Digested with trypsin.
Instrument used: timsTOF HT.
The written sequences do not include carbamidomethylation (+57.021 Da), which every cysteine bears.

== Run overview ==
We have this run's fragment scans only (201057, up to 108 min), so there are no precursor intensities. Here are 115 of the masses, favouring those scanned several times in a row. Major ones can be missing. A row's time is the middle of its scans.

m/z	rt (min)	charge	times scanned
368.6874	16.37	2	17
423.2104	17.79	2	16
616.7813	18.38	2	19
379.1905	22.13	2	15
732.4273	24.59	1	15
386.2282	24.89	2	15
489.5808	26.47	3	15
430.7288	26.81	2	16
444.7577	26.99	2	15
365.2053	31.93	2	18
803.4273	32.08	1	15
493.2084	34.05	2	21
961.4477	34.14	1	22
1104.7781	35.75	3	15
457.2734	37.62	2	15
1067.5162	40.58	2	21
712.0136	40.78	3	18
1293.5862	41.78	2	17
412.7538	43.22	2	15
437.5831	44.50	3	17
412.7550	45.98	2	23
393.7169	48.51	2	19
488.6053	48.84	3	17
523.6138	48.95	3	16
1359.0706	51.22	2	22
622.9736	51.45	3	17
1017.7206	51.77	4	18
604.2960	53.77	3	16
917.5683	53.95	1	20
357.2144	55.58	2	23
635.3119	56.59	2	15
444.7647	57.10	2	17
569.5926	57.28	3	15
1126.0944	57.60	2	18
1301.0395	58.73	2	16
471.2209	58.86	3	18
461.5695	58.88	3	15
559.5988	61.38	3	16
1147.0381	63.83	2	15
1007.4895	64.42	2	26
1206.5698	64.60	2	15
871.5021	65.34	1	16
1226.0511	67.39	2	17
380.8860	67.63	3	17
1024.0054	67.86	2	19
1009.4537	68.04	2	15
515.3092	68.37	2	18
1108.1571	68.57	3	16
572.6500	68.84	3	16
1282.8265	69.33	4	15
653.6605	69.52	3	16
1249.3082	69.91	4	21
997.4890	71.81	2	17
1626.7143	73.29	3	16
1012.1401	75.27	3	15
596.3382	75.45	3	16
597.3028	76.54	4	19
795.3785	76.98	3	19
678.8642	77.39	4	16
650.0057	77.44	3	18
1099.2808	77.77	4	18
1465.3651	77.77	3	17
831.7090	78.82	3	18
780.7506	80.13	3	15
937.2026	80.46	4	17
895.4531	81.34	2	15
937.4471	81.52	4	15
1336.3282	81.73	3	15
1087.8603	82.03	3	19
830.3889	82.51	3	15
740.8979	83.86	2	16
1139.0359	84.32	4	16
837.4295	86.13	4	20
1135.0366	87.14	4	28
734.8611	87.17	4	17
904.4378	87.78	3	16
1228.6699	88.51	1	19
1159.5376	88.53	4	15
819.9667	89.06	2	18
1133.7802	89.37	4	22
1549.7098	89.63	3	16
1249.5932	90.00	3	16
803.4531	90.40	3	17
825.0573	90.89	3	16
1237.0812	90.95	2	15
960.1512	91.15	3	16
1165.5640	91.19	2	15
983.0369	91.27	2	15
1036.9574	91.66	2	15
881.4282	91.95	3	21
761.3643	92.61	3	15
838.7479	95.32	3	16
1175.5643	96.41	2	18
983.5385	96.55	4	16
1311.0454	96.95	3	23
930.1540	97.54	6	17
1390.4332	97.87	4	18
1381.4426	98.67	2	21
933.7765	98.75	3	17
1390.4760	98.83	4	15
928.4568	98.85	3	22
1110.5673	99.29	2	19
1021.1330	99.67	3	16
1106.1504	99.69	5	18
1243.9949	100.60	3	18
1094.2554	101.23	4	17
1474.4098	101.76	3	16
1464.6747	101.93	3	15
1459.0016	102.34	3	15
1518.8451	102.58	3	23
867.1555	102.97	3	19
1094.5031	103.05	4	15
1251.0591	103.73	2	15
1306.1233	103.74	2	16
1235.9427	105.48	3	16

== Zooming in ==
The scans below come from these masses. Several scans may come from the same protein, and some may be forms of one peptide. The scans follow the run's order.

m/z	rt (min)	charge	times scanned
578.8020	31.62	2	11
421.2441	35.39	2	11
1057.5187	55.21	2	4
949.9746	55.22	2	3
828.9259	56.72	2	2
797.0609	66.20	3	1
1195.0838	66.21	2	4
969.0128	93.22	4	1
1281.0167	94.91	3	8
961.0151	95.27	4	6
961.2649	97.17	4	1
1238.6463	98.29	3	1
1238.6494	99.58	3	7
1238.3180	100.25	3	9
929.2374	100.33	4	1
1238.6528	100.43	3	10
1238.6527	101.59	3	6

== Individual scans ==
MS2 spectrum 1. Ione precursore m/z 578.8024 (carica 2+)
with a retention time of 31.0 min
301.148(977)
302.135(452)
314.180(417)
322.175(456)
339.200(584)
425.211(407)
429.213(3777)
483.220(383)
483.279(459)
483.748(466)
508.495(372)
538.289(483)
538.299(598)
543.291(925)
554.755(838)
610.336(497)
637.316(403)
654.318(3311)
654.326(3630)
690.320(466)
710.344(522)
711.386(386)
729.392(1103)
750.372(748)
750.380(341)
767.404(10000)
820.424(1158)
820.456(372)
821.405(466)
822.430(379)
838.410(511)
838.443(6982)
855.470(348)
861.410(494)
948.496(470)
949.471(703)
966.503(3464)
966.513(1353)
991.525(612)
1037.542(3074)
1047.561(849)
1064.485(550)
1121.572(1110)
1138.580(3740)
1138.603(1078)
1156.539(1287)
Candidate: KNADPQLAQAT
Estimated confidence: 99%
Protein: Uncharacterized protein (A0A6M4B9K2, Pseudomonas phage Epa15)
Marked peaks: 301.148: y3-H2O, 302.135: y3-NH3, 314.180: b3, 429.213: b4, 483.748: b9(2+), 538.299: int(PQLAQ), 654.318: b6, 750.380: b7-NH3, 767.404: b7, 820.424: b8-H2O, 821.405: b8-NH3, 838.443: b8, 948.496: b9-H2O, 949.471: b9-NH3, 966.503: b9, 1037.542: b10

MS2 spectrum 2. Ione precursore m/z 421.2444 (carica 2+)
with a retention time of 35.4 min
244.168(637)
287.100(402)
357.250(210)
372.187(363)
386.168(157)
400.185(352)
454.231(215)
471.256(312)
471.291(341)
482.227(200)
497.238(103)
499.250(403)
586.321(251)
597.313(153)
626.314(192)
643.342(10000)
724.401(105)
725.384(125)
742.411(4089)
Candidate: VVGDNLPK
Estimated confidence: 99%
Protein: Uncharacterized protein (A0A6M4B9K2, Pseudomonas phage Epa15)
Marked peaks: 244.168: y2, 287.100: int(GDN), 357.250: y3, 386.168: int(VGDN), 400.185: int(GDNL), 471.291: y4, 586.321: y5, 626.314: y6-NH3, 643.342: y6, 724.401: y7-H2O, 725.384: y7-NH3, 742.411: y7

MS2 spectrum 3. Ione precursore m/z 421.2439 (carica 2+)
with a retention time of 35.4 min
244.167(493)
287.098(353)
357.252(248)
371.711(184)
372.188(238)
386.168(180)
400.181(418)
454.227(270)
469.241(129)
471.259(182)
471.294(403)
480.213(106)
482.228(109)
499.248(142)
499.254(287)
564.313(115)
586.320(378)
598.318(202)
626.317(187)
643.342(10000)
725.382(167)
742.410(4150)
Same precursor as scan 2 and at about the same time. Shared peaks include that scan's y2, y3, y4, y5, y6 and y7.
Candidate: VVGDNLPK
Estimated confidence: 99%
Protein: Uncharacterized protein (A0A6M4B9K2, Pseudomonas phage Epa15)
Marked peaks: 244.167: y2, 287.098: int(GDN), 357.252: y3, 371.711: y7(2+), 386.168: int(VGDN), 400.181: int(GDNL), 471.294: y4, 586.320: y5, 598.318: b6, 626.317: y6-NH3, 643.342: y6, 725.382: y7-NH3, 742.410: y7

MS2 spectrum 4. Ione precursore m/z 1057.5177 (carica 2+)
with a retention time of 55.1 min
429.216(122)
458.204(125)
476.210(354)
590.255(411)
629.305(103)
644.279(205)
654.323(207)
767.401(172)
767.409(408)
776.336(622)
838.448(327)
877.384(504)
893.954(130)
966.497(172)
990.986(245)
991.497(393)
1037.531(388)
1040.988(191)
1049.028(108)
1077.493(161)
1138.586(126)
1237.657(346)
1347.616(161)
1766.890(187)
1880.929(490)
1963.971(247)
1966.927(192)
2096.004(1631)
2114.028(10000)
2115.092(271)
Against scan 1, the neutral mass is about 957.43 Da heavier. Shared peaks include that scan's b4, b6, b7, b8, b9 and b10.
Candidate: KNADPQLAQATVTWNQNTN
Estimated confidence: 99%
Protein: Uncharacterized protein (A0A6M4B9K2, Pseudomonas phage Epa15)
Marked peaks: 429.216: b4, 458.204: y4-H2O, 476.210: y4, 590.255: y5, 654.323: b6, 767.401: b7, 776.336: y6, 838.448: b8, 877.384: y7, 966.497: b9, 991.497: b18(2+), 1037.531: b10, 1077.493: y9, 1138.586: b11, 1237.657: b12, 1347.616: y12, 1766.890: b16, 1880.929: b17, 1963.971: b18-H2O, 2114.028: prec

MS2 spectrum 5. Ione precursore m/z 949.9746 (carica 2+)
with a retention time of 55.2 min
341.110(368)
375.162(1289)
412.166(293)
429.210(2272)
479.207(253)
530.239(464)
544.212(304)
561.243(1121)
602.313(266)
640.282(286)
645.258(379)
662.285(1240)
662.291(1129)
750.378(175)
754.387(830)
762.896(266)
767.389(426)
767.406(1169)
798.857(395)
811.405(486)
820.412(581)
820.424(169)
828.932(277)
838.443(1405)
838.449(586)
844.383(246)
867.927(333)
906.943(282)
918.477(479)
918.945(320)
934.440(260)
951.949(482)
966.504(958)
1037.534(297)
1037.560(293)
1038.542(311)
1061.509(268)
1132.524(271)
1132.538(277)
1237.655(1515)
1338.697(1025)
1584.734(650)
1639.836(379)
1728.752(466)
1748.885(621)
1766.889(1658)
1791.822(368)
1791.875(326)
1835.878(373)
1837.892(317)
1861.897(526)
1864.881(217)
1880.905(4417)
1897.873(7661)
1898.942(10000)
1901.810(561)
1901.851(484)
Against scan 4, the neutral mass is about 215.09 Da lighter. The peaks in common include scan 4's b4, b7, b8, b9, b10, b12 and b16. Moved by the same mass: that scan's y5 to 375.162 (y3 here), y6 to 561.243 (y4 here), y7 to 662.291 (y5 here), y12 to 1132.538 (y10 here).
Candidate: KNADPQLAQATVTWNQN
Estimated confidence: 99%
Protein: Uncharacterized protein (A0A6M4B9K2, Pseudomonas phage Epa15)
Marked peaks: 375.162: y3, 429.210: b4, 530.239: int(TWNQ), 544.212: y4-NH3, 561.243: y4, 645.258: y5-NH3, 662.291: y5, 750.378: b7-NH3, 754.387: b14-NH3(2+), 762.896: b14(2+), 767.406: b7, 811.405: b15-NH3(2+), 838.443: b8, 966.504: b9, 1037.534: b10, 1038.542: b10 13C, 1061.509: y9, 1132.538: y10, 1237.655: b12, 1338.697: b13, 1748.885: b16-H2O, 1766.889: b16, 1898.942: prec

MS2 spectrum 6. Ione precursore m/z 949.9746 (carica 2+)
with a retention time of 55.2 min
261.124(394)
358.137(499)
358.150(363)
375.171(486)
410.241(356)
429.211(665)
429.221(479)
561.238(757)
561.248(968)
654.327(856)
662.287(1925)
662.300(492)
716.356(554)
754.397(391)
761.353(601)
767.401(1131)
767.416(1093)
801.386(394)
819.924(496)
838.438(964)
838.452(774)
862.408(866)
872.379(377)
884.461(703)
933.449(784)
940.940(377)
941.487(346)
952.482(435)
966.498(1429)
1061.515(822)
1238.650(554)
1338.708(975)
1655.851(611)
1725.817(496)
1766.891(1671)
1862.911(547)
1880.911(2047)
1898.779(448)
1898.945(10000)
Same precursor as scan 5 and at about the same time. Recurring here: that scan's b7, b8, b9, b13, b16, y4, y5 and y9.
Candidate: KNADPQLAQATVTWNQN
Estimated confidence: 99%
Protein: Uncharacterized protein (A0A6M4B9K2, Pseudomonas phage Epa15)
Marked peaks: 261.124: y2, 358.137: y3-NH3, 410.241: int(PQLA), 429.211: b4, 561.238: y4, 654.327: b6, 662.287: y5, 761.353: y6, 767.401: b7, 819.924: b15(2+), 838.438: b8, 862.408: y7, 933.449: y8, 966.498: b9, 1061.515: y9, 1338.708: b13, 1766.891: b16, 1898.945: prec

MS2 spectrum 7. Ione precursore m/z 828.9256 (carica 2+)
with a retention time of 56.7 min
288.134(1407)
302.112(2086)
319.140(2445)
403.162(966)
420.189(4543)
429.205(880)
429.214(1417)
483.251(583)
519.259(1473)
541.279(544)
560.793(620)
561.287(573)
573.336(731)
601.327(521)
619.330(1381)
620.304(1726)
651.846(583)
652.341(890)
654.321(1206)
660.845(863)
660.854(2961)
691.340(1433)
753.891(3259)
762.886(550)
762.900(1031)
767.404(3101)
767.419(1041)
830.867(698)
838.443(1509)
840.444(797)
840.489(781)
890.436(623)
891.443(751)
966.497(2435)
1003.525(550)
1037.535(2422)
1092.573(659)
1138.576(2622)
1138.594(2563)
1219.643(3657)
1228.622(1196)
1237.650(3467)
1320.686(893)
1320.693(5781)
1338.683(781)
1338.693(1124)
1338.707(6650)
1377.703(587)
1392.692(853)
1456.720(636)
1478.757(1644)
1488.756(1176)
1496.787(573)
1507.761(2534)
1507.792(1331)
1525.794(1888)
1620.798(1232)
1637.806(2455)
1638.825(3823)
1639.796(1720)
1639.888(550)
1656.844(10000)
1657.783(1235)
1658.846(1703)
Compared with scan 5, the neutral mass is about 242.10 Da lighter. The peaks in common include scan 5's b4, b7, b8, b9, b10, b12, b13 and b14(2+). Shifted by that mass: scan 5's y4 to 319.140 (y2 here), y5 to 420.189 (y3 here), y10 to 890.436 (y8 here).
Candidate: KNADPQLAQATVTWN
Estimated confidence: 99%
Protein: Uncharacterized protein (A0A6M4B9K2, Pseudomonas phage Epa15)
Marked peaks: 288.134: int(TW), 302.112: y2-NH3, 319.140: y2, 403.162: y3-NH3, 420.189: y3, 429.205: b4, 519.259: y4, 560.793: b11-H2O(2+), 561.287: b11-NH3(2+), 619.330: b12(2+), 620.304: y5, 654.321: b6, 660.845: b13-H2O(2+), 691.340: y6, 753.891: b14-H2O(2+), 762.900: b14(2+), 767.404: b7, 838.443: b8, 890.436: y8, 966.497: b9, 1003.525: y9, 1037.535: b10, 1138.594: b11, 1219.643: b12-H2O, 1228.622: y11, 1237.650: b12, 1320.693: b13-H2O, 1338.707: b13, 1507.761: b14-NH3, 1656.844: prec

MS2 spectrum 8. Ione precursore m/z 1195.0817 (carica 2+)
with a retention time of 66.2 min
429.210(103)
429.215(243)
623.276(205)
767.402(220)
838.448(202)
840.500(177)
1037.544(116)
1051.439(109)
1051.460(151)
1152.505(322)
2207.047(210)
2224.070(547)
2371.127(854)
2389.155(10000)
Against scan 4, this peptide measures about 275.13 Da heavier. The peaks in common include scan 4's b4, b7, b8 and b10. Shifted by that mass: that scan's y6 to 1051.460 (y8 here), y7 to 1152.505 (y9 here).
Candidate: KNADPQLAQATVTWNQNTNQF
Estimated confidence: 90%
Protein: Uncharacterized protein (A0A6M4B9K2, Pseudomonas phage Epa15)
Marked peaks: 429.210: b4, 623.276: y5, 767.402: b7, 838.448: b8, 1037.544: b10, 1051.460: y8, 1152.505: y9, 2207.047: b20-NH3, 2224.070: b20, 2389.155: prec

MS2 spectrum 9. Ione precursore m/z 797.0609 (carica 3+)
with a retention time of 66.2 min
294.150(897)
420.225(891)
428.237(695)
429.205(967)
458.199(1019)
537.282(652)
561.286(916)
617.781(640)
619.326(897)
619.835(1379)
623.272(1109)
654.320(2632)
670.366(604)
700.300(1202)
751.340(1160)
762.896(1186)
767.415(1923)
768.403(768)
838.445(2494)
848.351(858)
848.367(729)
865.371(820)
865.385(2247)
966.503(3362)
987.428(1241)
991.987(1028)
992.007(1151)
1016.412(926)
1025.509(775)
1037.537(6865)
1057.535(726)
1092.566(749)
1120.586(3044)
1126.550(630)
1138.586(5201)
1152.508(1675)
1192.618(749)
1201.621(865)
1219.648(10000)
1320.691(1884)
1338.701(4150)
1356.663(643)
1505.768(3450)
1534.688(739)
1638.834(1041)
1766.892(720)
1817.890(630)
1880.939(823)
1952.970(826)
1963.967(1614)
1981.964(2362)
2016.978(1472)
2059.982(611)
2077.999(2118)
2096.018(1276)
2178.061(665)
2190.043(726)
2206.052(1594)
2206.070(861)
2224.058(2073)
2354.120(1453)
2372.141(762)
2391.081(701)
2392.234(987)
The same neutral mass as scan 8, in a different charge state and at about the same time. Recurring here: scan 8's b4, b7, b8, b10, b20, y5 and y9.
Candidate: KNADPQLAQATVTWNQNTNQF
Estimated confidence: 99%
Protein: Uncharacterized protein (A0A6M4B9K2, Pseudomonas phage Epa15)
Marked peaks: 294.150: y2, 429.205: b4, 458.199: int(NQNT), 561.286: b11-NH3(2+), 619.326: b12(2+), 623.272: y5, 654.320: b6, 751.340: y6, 762.896: b14(2+), 767.415: b7, 838.445: b8, 848.351: y7-NH3, 865.385: y7, 966.503: b9, 1037.537: b10, 1120.586: b11-H2O, 1138.586: b11, 1152.508: y9, 1219.648: b12-H2O, 1320.691: b13-H2O, 1338.701: b13, 1534.688: y13-NH3, 1638.834: b15, 1766.892: b16, 1880.939: b17, 1963.967: b18-H2O, 1981.964: b18, 2077.999: b19-H2O, 2096.018: b19, 2206.070: b20-H2O, 2224.058: b20

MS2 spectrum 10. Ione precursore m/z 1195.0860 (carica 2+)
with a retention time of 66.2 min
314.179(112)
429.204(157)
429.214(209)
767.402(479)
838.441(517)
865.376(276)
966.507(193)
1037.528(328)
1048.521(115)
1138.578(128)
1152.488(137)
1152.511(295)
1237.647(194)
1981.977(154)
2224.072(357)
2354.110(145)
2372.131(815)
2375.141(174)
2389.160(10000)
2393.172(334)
Same neutral mass as scan 9, in a different charge state and at about the same time. Shared peaks include scan 9's b8, b9, b10, b11, b18, b20, y7 and y9.
Candidate: KNADPQLAQATVTWNQNTNQF
Estimated confidence: 99%
Protein: Uncharacterized protein (A0A6M4B9K2, Pseudomonas phage Epa15)
Marked peaks: 314.179: b3, 429.214: b4, 767.402: b7, 838.441: b8, 865.376: y7, 966.507: b9, 1037.528: b10, 1048.521: b19(2+), 1138.578: b11, 1152.511: y9, 1237.647: b12, 1981.977: b18, 2224.072: b20, 2389.160: prec

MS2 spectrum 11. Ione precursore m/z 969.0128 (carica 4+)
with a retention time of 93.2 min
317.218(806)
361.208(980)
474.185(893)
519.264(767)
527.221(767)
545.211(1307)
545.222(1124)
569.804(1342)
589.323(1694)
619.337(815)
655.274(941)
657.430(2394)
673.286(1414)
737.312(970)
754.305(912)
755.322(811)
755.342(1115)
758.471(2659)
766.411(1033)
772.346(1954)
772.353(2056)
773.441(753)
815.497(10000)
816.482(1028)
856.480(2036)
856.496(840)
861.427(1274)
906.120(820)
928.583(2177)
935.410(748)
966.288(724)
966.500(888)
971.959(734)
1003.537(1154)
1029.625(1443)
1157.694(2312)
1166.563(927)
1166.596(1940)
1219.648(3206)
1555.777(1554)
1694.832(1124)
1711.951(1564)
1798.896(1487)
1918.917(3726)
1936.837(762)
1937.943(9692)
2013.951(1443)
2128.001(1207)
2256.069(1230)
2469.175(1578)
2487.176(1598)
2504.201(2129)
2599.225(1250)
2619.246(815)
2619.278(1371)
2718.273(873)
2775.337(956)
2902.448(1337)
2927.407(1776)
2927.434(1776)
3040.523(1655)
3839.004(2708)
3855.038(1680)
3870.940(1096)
Candidate: KNADPQLAQATVTW(diox)NQNTNQFTLVGATIGTGVLAVAK
Estimated confidence: 35%
Protein: Uncharacterized protein (A0A6M4B9K2, Pseudomonas phage Epa15), if the peptide is right
Marked peaks: 317.218: y3, 519.264: b10(2+), 569.804: b11(2+), 619.337: b12(2+), 657.430: y7, 758.471: y8, 815.497: y9, 928.583: y10, 966.500: b9, 1029.625: y11, 1157.694: y13, 1219.648: b12-H2O, 1798.896: b16, 2013.951: b18, 2128.001: b19, 2256.069: b20, 2487.176: b22-NH3, 2504.201: b22, 2599.225: b23-H2O, 2927.434: b27-H2O, 3040.523: b28-H2O

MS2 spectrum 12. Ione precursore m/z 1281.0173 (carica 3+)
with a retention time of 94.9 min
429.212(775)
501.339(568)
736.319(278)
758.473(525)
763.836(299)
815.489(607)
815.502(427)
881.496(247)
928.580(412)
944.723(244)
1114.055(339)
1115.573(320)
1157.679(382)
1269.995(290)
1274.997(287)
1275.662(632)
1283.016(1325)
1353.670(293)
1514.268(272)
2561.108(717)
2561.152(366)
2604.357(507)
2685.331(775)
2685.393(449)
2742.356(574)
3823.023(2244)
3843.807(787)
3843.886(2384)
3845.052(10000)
Candidate: KNADPQLAQATVTWNQNTNQFTLVGATIGTGVLAVAK
Estimated confidence: 60%
Protein: Uncharacterized protein (A0A6M4B9K2, Pseudomonas phage Epa15), if the peptide is right
Marked peaks: 429.212: b4, 501.339: y5, 758.473: y8, 815.502: y9, 928.580: y10, 1157.679: y13, 1274.997: prec-H2O(3+), 2604.357: y25, 2685.393: y26-H2O

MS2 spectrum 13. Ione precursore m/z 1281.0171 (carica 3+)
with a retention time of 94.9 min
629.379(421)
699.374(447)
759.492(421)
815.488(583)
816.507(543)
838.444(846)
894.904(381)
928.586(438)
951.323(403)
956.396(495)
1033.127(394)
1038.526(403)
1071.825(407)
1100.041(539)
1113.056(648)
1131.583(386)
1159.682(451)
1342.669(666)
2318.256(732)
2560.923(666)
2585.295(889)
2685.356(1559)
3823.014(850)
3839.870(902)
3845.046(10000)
Candidate: KNADPQLAQATVTWNQNTNQFTLVGATIGTGVLAVAK
Estimated confidence: 60%
Protein: Uncharacterized protein (A0A6M4B9K2, Pseudomonas phage Epa15), if the peptide is right
Marked peaks: 815.488: y9, 838.444: b8, 928.586: y10, 1342.669: b24(2+), 2585.295: b23

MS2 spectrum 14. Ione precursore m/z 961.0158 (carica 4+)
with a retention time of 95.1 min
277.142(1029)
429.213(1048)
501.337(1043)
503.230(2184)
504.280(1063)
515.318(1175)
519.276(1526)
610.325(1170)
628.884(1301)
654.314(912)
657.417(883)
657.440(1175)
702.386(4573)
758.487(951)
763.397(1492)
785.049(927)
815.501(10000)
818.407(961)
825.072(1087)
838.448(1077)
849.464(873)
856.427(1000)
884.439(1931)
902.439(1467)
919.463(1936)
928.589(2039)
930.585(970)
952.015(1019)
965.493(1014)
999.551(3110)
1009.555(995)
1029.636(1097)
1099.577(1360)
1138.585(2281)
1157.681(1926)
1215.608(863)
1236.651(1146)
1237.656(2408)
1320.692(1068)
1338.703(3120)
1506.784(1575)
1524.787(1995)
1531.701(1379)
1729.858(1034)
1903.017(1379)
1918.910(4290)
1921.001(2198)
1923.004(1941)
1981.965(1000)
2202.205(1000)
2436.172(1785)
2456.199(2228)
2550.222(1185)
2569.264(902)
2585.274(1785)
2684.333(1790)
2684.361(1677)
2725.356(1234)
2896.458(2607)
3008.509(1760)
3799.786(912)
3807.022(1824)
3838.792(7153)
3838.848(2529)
Against scan 9, the neutral mass is about 1451.87 Da heavier. Shared peaks include that scan's b4, b6, b8, b11, b13 and b18.
Candidate: KNADPQLAQATVTWNQNTNQFTLVGATIGTGVLAVAK
Estimated confidence: 90%
Protein: Uncharacterized protein (A0A6M4B9K2, Pseudomonas phage Epa15)
Marked peaks: 429.213: b4, 501.337: y5, 515.318: y11(2+), 519.276: b10(2+), 610.325: b12-H2O(2+), 628.884: y14(2+), 654.314: b6, 657.440: y7, 758.487: y8, 815.501: y9, 838.448: b8, 928.589: y10, 1029.636: y11, 1138.585: b11, 1157.681: y13, 1237.656: b12, 1320.692: b13-H2O, 1338.703: b13, 1506.784: b14-H2O, 1524.787: b14, 1981.965: b18, 2585.274: b23, 2684.333: b24, 2896.458: b27-NH3, 3008.509: b28-H2O

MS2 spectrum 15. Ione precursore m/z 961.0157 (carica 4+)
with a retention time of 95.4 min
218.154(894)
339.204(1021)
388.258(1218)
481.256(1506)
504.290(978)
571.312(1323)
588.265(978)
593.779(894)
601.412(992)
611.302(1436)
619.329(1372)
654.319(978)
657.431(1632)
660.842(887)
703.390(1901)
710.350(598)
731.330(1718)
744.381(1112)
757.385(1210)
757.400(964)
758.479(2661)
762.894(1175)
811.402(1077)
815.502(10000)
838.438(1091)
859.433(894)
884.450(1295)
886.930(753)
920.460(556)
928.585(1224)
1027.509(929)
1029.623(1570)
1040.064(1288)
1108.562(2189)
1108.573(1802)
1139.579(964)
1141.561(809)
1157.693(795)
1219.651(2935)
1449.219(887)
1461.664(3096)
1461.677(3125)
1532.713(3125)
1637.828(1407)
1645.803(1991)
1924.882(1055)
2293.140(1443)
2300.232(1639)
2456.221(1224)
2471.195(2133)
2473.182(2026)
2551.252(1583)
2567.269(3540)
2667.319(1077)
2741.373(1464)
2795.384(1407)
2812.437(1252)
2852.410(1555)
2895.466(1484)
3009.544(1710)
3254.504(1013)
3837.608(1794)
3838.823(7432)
The same precursor as scan 14 and at about the same time. Recurring here: that scan's b6, b8, y7, y8, y9, y10, y11 and y13.
Candidate: KNADPQLAQATVTWNQNTNQFTLVGATIGTGVLAVAK
Estimated confidence: 90%
Protein: Uncharacterized protein (A0A6M4B9K2, Pseudomonas phage Epa15)
Marked peaks: 339.204: int(PQL), 388.258: y4, 619.329: b12(2+), 654.319: b6, 657.431: y7, 660.842: b13-H2O(2+), 758.479: y8, 762.894: b14(2+), 811.402: b15-NH3(2+), 815.502: y9, 838.438: b8, 928.585: y10, 1029.623: y11, 1157.693: y13, 1219.651: b12-H2O, 2300.232: y23-NH3, 2567.269: b23-H2O, 2667.319: b24-NH3, 2741.373: b25, 2795.384: b26-NH3, 2812.437: b26, 2895.466: b27-H2O, 3009.544: b28-NH3

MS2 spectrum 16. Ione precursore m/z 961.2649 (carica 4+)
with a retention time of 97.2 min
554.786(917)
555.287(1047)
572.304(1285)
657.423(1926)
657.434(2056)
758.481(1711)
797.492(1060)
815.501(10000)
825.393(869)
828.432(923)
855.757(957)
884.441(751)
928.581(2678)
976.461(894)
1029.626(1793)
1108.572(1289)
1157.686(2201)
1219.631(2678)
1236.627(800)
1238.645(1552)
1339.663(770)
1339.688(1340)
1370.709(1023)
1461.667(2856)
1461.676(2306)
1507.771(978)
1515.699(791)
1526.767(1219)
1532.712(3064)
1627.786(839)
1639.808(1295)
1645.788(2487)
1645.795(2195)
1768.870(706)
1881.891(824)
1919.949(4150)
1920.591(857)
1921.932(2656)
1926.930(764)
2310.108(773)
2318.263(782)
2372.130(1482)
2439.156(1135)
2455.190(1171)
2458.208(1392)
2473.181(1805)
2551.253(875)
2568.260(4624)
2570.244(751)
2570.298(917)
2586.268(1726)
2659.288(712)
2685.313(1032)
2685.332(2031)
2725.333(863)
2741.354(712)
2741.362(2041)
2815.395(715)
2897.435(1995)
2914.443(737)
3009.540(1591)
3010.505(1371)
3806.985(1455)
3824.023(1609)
Compared with scan 14, the neutral mass is about 1.00 Da heavier. The peaks in common include that scan's y7, y8, y9, y10, y11 and y13. Shifted by that mass: that scan's b12 to 1238.645, b13 to 1339.688, b23 to 2586.268, b24 to 2685.332.
Candidate: KN(deam)ADPQLAQATVTWNQNTNQFTLVGATIGTGVLAVAK
Estimated confidence: 60%
Alternative assignments: KNADPQLAQ(deam)ATVTWNQNTNQFTLVGATIGTGVLAVAK - 10%; KNADPQ(deam)LAQATVTWNQNTNQFTLVGATIGTGVLAVAK - 10%
Positional isomers that this scan does not fully resolve.
Protein: Uncharacterized protein (A0A6M4B9K2, Pseudomonas phage Epa15), if the peptide is right
Marked peaks, taking the likeliest candidate: 657.434: y7, 758.481: y8, 797.492: y9-H2O, 815.501: y9, 884.441: b16(2+), 928.581: y10, 1029.626: y11, 1157.686: y13, 1238.645: b12, 1339.688: b13, 1507.771: b14-H2O, 1639.808: b15, 1881.891: b17, 2372.130: b21, 2455.190: b22-H2O, 2473.181: b22, 2568.260: b23-H2O, 2586.268: b23, 2685.332: b24, 2725.333: b25-NH3, 2897.435: b27-NH3, 2914.443: b27, 3009.540: b28-H2O, 3010.505: b28-NH3

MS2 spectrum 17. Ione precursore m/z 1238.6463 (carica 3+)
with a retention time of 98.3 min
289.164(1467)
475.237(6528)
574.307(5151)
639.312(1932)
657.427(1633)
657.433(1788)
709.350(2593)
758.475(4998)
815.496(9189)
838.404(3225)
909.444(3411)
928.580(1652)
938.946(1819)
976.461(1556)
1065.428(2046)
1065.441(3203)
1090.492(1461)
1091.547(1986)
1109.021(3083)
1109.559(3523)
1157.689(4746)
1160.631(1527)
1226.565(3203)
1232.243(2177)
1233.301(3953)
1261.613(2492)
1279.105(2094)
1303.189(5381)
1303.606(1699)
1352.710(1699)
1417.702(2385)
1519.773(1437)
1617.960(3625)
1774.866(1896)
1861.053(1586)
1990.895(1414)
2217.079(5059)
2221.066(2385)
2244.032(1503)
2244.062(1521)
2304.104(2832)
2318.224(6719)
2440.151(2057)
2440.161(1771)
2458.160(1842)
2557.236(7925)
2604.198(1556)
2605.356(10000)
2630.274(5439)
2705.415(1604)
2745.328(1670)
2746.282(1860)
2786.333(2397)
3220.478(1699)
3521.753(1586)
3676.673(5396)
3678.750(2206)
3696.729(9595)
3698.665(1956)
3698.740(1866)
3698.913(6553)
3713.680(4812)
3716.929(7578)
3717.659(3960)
Candidate: NADPQLAQATVTWNQNTN(deam)QFTLVGATIGTGVLAVAK
Estimated confidence: 40%
Alternative assignments: NADPQLAQATVTWN(deam)QNTNQFTLVGATIGTGVLAVAK - 20%; NADPQLAQATVTWNQN(deam)TNQFTLVGATIGTGVLAVAK - 15%; NADPQLAQATVTWNQNTNQ(deam)FTLVGATIGTGVLAVAK - 5%
Positional isomers that this scan does not fully resolve.
Protein: Uncharacterized protein (A0A6M4B9K2, Pseudomonas phage Epa15)
Marked peaks, taking the likeliest candidate: 639.312: b6, 657.427: y7, 758.475: y8, 815.496: y9, 838.404: b8, 909.444: b9, 928.580: y10, 1091.547: b11-H2O, 1109.559: b11, 1157.689: y13, 1303.189: y25(2+), 1352.710: y26(2+), 1617.960: y17, 1861.053: y19, 2244.032: b20, 2318.224: y23, 2440.151: b22-H2O, 2458.160: b22, 2557.236: b23, 2605.356: y25, 2786.333: b26

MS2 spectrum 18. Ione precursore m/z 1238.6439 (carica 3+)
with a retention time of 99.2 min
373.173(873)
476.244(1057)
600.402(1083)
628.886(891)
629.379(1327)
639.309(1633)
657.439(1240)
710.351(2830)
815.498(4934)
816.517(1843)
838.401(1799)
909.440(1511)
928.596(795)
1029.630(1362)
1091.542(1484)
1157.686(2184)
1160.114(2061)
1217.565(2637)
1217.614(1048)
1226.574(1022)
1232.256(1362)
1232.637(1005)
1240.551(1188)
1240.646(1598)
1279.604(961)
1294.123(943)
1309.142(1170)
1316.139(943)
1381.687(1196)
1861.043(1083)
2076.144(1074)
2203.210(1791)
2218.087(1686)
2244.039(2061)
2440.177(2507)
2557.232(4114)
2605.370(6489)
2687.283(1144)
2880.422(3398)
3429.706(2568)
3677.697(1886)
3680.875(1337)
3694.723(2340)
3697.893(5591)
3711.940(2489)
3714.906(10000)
Compared with scan 15, this peptide measures about 127.12 Da lighter. Shared peaks include scan 15's y7, y9, y10, y11 and y13.
Candidate: NADPQLAQATVTWNQNTN(deam)QFTLVGATIGTGVLAVAK
Estimated confidence: 65%
Alternative assignments: NADPQLAQATVTWNQNTNQ(deam)FTLVGATIGTGVLAVAK - 15%; NADPQLAQATVTWNQN(deam)TNQFTLVGATIGTGVLAVAK - 5%
Positional isomers that this scan does not fully resolve.
Protein: Uncharacterized protein (A0A6M4B9K2, Pseudomonas phage Epa15), if the peptide is right
Marked peaks, taking the likeliest candidate: 600.402: y6, 628.886: y14(2+), 639.309: b6, 657.439: y7, 710.351: b7, 815.498: y9, 838.401: b8, 909.440: b9, 928.596: y10, 1029.630: y11, 1091.542: b11-H2O, 1157.686: y13, 1232.637: prec-H2O(3+), 1861.043: y19, 2076.144: y21, 2244.039: b20, 2440.177: b22-H2O, 2557.232: b23, 2605.370: y25

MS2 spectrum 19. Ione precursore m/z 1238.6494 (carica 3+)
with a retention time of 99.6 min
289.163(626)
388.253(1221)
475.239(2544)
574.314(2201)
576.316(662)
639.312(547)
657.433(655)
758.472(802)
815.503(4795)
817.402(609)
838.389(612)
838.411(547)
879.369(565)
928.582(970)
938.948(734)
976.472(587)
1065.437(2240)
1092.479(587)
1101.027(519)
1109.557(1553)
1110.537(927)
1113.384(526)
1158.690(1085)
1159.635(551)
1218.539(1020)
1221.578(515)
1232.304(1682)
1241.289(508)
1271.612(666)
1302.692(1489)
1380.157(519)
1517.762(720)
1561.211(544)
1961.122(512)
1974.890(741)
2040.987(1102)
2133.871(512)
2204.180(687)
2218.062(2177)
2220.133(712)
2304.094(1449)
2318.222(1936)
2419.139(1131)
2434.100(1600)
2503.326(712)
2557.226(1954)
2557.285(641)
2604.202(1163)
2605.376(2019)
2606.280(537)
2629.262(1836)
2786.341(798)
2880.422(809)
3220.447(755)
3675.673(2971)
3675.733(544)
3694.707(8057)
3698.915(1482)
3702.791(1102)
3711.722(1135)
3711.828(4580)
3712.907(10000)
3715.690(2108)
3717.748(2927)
Candidate: NADPQLAQATVTWNQNTNQFTLVGATIGTGVLAVAK selected as M+1
Estimated confidence: 45%
Alternative assignments: NADPQLAQATVTWNQN(deam)TNQFTLVGATIGTGVLAVAK - 15%; NADPQLAQATVTWN(deam)QNTNQFTLVGATIGTGVLAVAK - 10%; NADPQLAQATVTWNQNTN(deam)QFTLVGATIGTGVLAVAK - 10%
Protein: Uncharacterized protein (A0A6M4B9K2, Pseudomonas phage Epa15), if the peptide is right
Marked peaks, taking the likeliest candidate: 388.253: y4, 639.312: b6, 657.433: y7, 758.472: y8, 815.503: y9, 838.411: b8, 928.582: y10, 1109.557: b11, 1232.304: prec-H2O(3+), 1302.692: y25(2+), 1961.122: y20, 2503.326: y24, 2880.422: b27-H2O, 3712.907: prec

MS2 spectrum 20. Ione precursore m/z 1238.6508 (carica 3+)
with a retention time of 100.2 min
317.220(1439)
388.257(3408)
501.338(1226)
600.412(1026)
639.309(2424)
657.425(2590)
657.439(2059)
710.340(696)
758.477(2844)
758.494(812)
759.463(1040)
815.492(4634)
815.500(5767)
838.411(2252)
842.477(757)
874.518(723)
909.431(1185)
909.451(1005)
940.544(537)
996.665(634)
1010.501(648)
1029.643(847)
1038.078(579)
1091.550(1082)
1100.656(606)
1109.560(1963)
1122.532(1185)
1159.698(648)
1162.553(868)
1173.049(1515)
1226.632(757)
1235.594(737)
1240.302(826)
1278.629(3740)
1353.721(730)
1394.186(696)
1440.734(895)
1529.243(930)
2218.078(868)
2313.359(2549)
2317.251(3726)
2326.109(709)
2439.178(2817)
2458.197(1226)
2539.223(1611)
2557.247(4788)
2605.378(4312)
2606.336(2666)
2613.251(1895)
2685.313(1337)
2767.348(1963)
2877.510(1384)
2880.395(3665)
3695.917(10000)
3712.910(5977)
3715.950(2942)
Candidate: NADPQLAQATVTWNQNTNQFTLVGATIGTGVLAVAK selected as M+1
Estimated confidence: 30%
Alternative assignments: NADPQLAQATVTWN(deam)QNTNQFTLVGATIGTGVLAVAK - 20%; NADPQLAQATVTWNQNTN(deam)QFTLVGATIGTGVLAVAK - 15%; NADPQLAQATVTWNQN(deam)TNQFTLVGATIGTGVLAVAK - 10%
Protein: Uncharacterized protein (A0A6M4B9K2, Pseudomonas phage Epa15), if the peptide is right
Marked peaks, taking the likeliest candidate: 317.220: y3, 388.257: y4, 501.338: y5, 600.412: y6, 639.309: b6, 657.425: y7, 710.340: b7, 758.477: y8, 815.500: y9, 838.411: b8, 909.451: b9, 1010.501: b10, 1029.643: y11, 1038.078: y21(2+), 1091.550: b11-H2O, 1100.656: y12, 1109.560: b11, 2317.251: y23, 2326.109: b21-H2O, 2439.178: b22-H2O, 2539.223: b23-NH3, 2613.251: b24, 2767.348: b26-H2O, 2880.395: b27-H2O, 3712.910: prec

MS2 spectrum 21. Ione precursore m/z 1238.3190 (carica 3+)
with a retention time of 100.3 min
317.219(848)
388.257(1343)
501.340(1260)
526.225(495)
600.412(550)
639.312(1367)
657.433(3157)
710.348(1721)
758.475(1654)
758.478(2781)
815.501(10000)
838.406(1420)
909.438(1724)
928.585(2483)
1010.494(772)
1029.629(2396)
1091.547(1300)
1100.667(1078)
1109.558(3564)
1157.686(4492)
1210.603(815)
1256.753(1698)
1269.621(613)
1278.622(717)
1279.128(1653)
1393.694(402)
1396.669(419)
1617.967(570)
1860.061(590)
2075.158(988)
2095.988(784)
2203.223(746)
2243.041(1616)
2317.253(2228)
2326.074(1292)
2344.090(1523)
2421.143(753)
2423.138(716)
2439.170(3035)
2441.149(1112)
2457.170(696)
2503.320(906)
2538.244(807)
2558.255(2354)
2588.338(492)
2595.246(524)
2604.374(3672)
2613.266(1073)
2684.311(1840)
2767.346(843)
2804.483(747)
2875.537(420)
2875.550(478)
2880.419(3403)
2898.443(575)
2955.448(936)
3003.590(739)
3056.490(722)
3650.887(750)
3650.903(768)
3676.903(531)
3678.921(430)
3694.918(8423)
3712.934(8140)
Against scan 15, the neutral mass is about 128.10 Da lighter. Shared peaks include scan 15's y4, y7, y8, y9, y10, y11 and y13. Moved by the same mass: that scan's b6 to 526.225 (b5 here), b8 to 710.348 (b7 here), b25 to 2613.266 (b24 here), b26 to 2684.311 (b25 here).
Candidate: NADPQLAQATVTWNQNTNQFTLVGATIGTGVLAVAK
Estimated confidence: 99%
Protein: Uncharacterized protein (A0A6M4B9K2, Pseudomonas phage Epa15)
Marked peaks: 317.219: y3, 388.257: y4, 501.340: y5, 526.225: b5, 600.412: y6, 639.312: b6, 657.433: y7, 710.348: b7, 758.478: y8, 815.501: y9, 838.406: b8, 909.438: b9, 928.585: y10, 1010.494: b10, 1029.629: y11, 1091.547: b11-H2O, 1100.667: y12, 1109.558: b11, 1157.686: y13, 1210.603: b12, 1256.753: y14, 1396.669: b13, 1617.967: y17, 1860.061: y19, 2075.158: y21, 2095.988: b19, 2203.223: y22, 2243.041: b20, 2317.253: y23, 2326.074: b21-H2O, 2344.090: b21, 2439.170: b22-H2O, 2457.170: b22, 2503.320: y24, 2538.244: b23-H2O, 2595.246: b24-H2O, 2604.374: y25, 2613.266: b24, 2684.311: b25, 2767.346: b26-H2O, 2804.483: y27, 2875.537: y28, 2880.419: b27-H2O, 2898.443: b27, 2955.448: b28, 3003.590: y29, 3056.490: b29, 3712.934: prec

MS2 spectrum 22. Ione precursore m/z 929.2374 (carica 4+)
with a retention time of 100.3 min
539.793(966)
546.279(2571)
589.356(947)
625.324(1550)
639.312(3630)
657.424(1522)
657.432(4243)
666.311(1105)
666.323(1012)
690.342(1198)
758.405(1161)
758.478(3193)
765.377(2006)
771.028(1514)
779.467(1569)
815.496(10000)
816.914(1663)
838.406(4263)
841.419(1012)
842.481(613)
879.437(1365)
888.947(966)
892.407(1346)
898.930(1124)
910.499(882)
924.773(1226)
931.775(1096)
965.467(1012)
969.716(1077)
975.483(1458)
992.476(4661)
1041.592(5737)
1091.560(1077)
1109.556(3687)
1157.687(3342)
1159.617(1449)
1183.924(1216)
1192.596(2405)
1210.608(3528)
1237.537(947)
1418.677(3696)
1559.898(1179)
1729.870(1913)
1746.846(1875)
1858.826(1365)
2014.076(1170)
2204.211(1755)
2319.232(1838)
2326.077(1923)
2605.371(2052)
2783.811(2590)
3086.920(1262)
Candidate: NADPQLAQATVTWNQN(deam)TNQFTLVGATIGTGVLAVAK
Estimated confidence: 25%
Alternative assignments: NADPQLAQATVTWNQNTN(deam)QFTLVGATIGTGVLAVAK - 25%; NADPQLAQATVTWN(deam)QNTNQFTLVGATIGTGVLAVAK - 25%; NADPQLAQATVTWNQ(deam)NTNQFTLVGATIGTGVLAVAK - 5%
Positional isomers that this scan does not fully resolve.
Protein: Uncharacterized protein (A0A6M4B9K2, Pseudomonas phage Epa15), if the peptide is right
Marked peaks, taking the likeliest candidate: 639.312: b6, 657.432: y7, 758.478: y8, 815.496: y9, 838.406: b8, 892.407: b9-NH3, 992.476: b10-H2O, 1091.560: b11-H2O, 1109.556: b11, 1157.687: y13, 1159.617: y23(2+), 1192.596: b12-H2O, 1210.608: b12, 2204.211: y22, 2605.371: y25

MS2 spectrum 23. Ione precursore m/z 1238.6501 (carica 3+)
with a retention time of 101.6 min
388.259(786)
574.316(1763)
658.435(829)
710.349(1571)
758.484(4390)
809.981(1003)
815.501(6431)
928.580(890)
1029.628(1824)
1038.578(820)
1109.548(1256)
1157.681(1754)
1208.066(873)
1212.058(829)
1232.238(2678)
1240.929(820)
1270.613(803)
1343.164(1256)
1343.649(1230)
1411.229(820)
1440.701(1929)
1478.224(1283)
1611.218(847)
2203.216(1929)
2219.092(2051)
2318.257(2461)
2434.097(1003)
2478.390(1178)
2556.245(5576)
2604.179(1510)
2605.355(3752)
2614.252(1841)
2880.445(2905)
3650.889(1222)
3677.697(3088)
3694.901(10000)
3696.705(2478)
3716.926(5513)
Candidate: NADPQLAQATVTWNQNTN(deam)QFTLVGATIGTGVLAVAK
Estimated confidence: 30%
Alternative assignments: NADPQLAQATVTWN(deam)QNTNQFTLVGATIGTGVLAVAK - 20%; NADPQLAQATVTWNQN(deam)TNQFTLVGATIGTGVLAVAK - 20%; NADPQLAQATVTWNQNTNQ(deam)FTLVGATIGTGVLAVAK - 5%
Positional isomers that this scan does not fully resolve.
Protein: Uncharacterized protein (A0A6M4B9K2, Pseudomonas phage Epa15), if the peptide is right
Marked peaks, taking the likeliest candidate: 388.259: y4, 710.349: b7, 758.484: y8, 815.501: y9, 928.580: y10, 1029.628: y11, 1038.578: y21(2+), 1109.548: b11, 1157.681: y13, 2318.257: y23, 2605.355: y25, 2614.252: b24

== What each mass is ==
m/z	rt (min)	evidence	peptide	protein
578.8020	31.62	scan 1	KNADPQLAQAT	Uncharacterized protein (A0A6M4B9K2)
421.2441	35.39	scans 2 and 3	VVGDNLPK	Uncharacterized protein (A0A6M4B9K2)
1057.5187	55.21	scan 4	KNADPQLAQATVTWNQNTN	Uncharacterized protein (A0A6M4B9K2)
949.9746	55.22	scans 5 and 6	KNADPQLAQATVTWNQN	Uncharacterized protein (A0A6M4B9K2)
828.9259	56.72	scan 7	KNADPQLAQATVTWN	Uncharacterized protein (A0A6M4B9K2)
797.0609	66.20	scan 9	KNADPQLAQATVTWNQNTNQF	Uncharacterized protein (A0A6M4B9K2)
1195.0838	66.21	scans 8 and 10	KNADPQLAQATVTWNQNTNQF	Uncharacterized protein (A0A6M4B9K2)
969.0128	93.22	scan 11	KNADPQLAQATVTW(diox)NQNTNQFTLVGATIGTGVLAVAK (only a guess)	Uncharacterized protein (A0A6M4B9K2), if the peptide is right
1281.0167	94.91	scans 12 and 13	KNADPQLAQATVTWNQNTNQFTLVGATIGTGVLAVAK (uncertain)	Uncharacterized protein (A0A6M4B9K2), if the peptide is right
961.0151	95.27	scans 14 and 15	KNADPQLAQATVTWNQNTNQFTLVGATIGTGVLAVAK	Uncharacterized protein (A0A6M4B9K2)
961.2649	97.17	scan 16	KN(deam)ADPQLAQATVTWNQNTNQFTLVGATIGTGVLAVAK (uncertain)	Uncharacterized protein (A0A6M4B9K2), if the peptide is right
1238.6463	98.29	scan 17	NADPQLAQATVTWNQNTN(deam)QFTLVGATIGTGVLAVAK (site uncertain)	Uncharacterized protein (A0A6M4B9K2)
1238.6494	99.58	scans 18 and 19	NADPQLAQATVTWNQNTN(deam)QFTLVGATIGTGVLAVAK (uncertain)	Uncharacterized protein (A0A6M4B9K2), if the peptide is right
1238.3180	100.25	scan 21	NADPQLAQATVTWNQNTNQFTLVGATIGTGVLAVAK	Uncharacterized protein (A0A6M4B9K2)
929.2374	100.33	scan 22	NADPQLAQATVTWNQN(deam)TNQFTLVGATIGTGVLAVAK (only a guess)	Uncharacterized protein (A0A6M4B9K2), if the peptide is right
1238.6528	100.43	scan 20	NADPQLAQATVTWNQNTNQFTLVGATIGTGVLAVAK selected as M+1 (only a guess)	Uncharacterized protein (A0A6M4B9K2), if the peptide is right
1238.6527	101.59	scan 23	NADPQLAQATVTWNQNTN(deam)QFTLVGATIGTGVLAVAK (only a guess)	Uncharacterized protein (A0A6M4B9K2), if the peptide is right

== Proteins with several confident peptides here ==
- Scans 1, 2, 3, 4, 5, 6, 7, 8, 9, 10, 14, 15, 17 and 21: 8 peptides of Uncharacterized protein (A0A6M4B9K2, Pseudomonas phage Epa15). These scans cover residues 66-73 and 121-157 of its 475 residues. Scans 11, 12, 13, 16, 18, 19, 20, 22 and 23 may belong here too.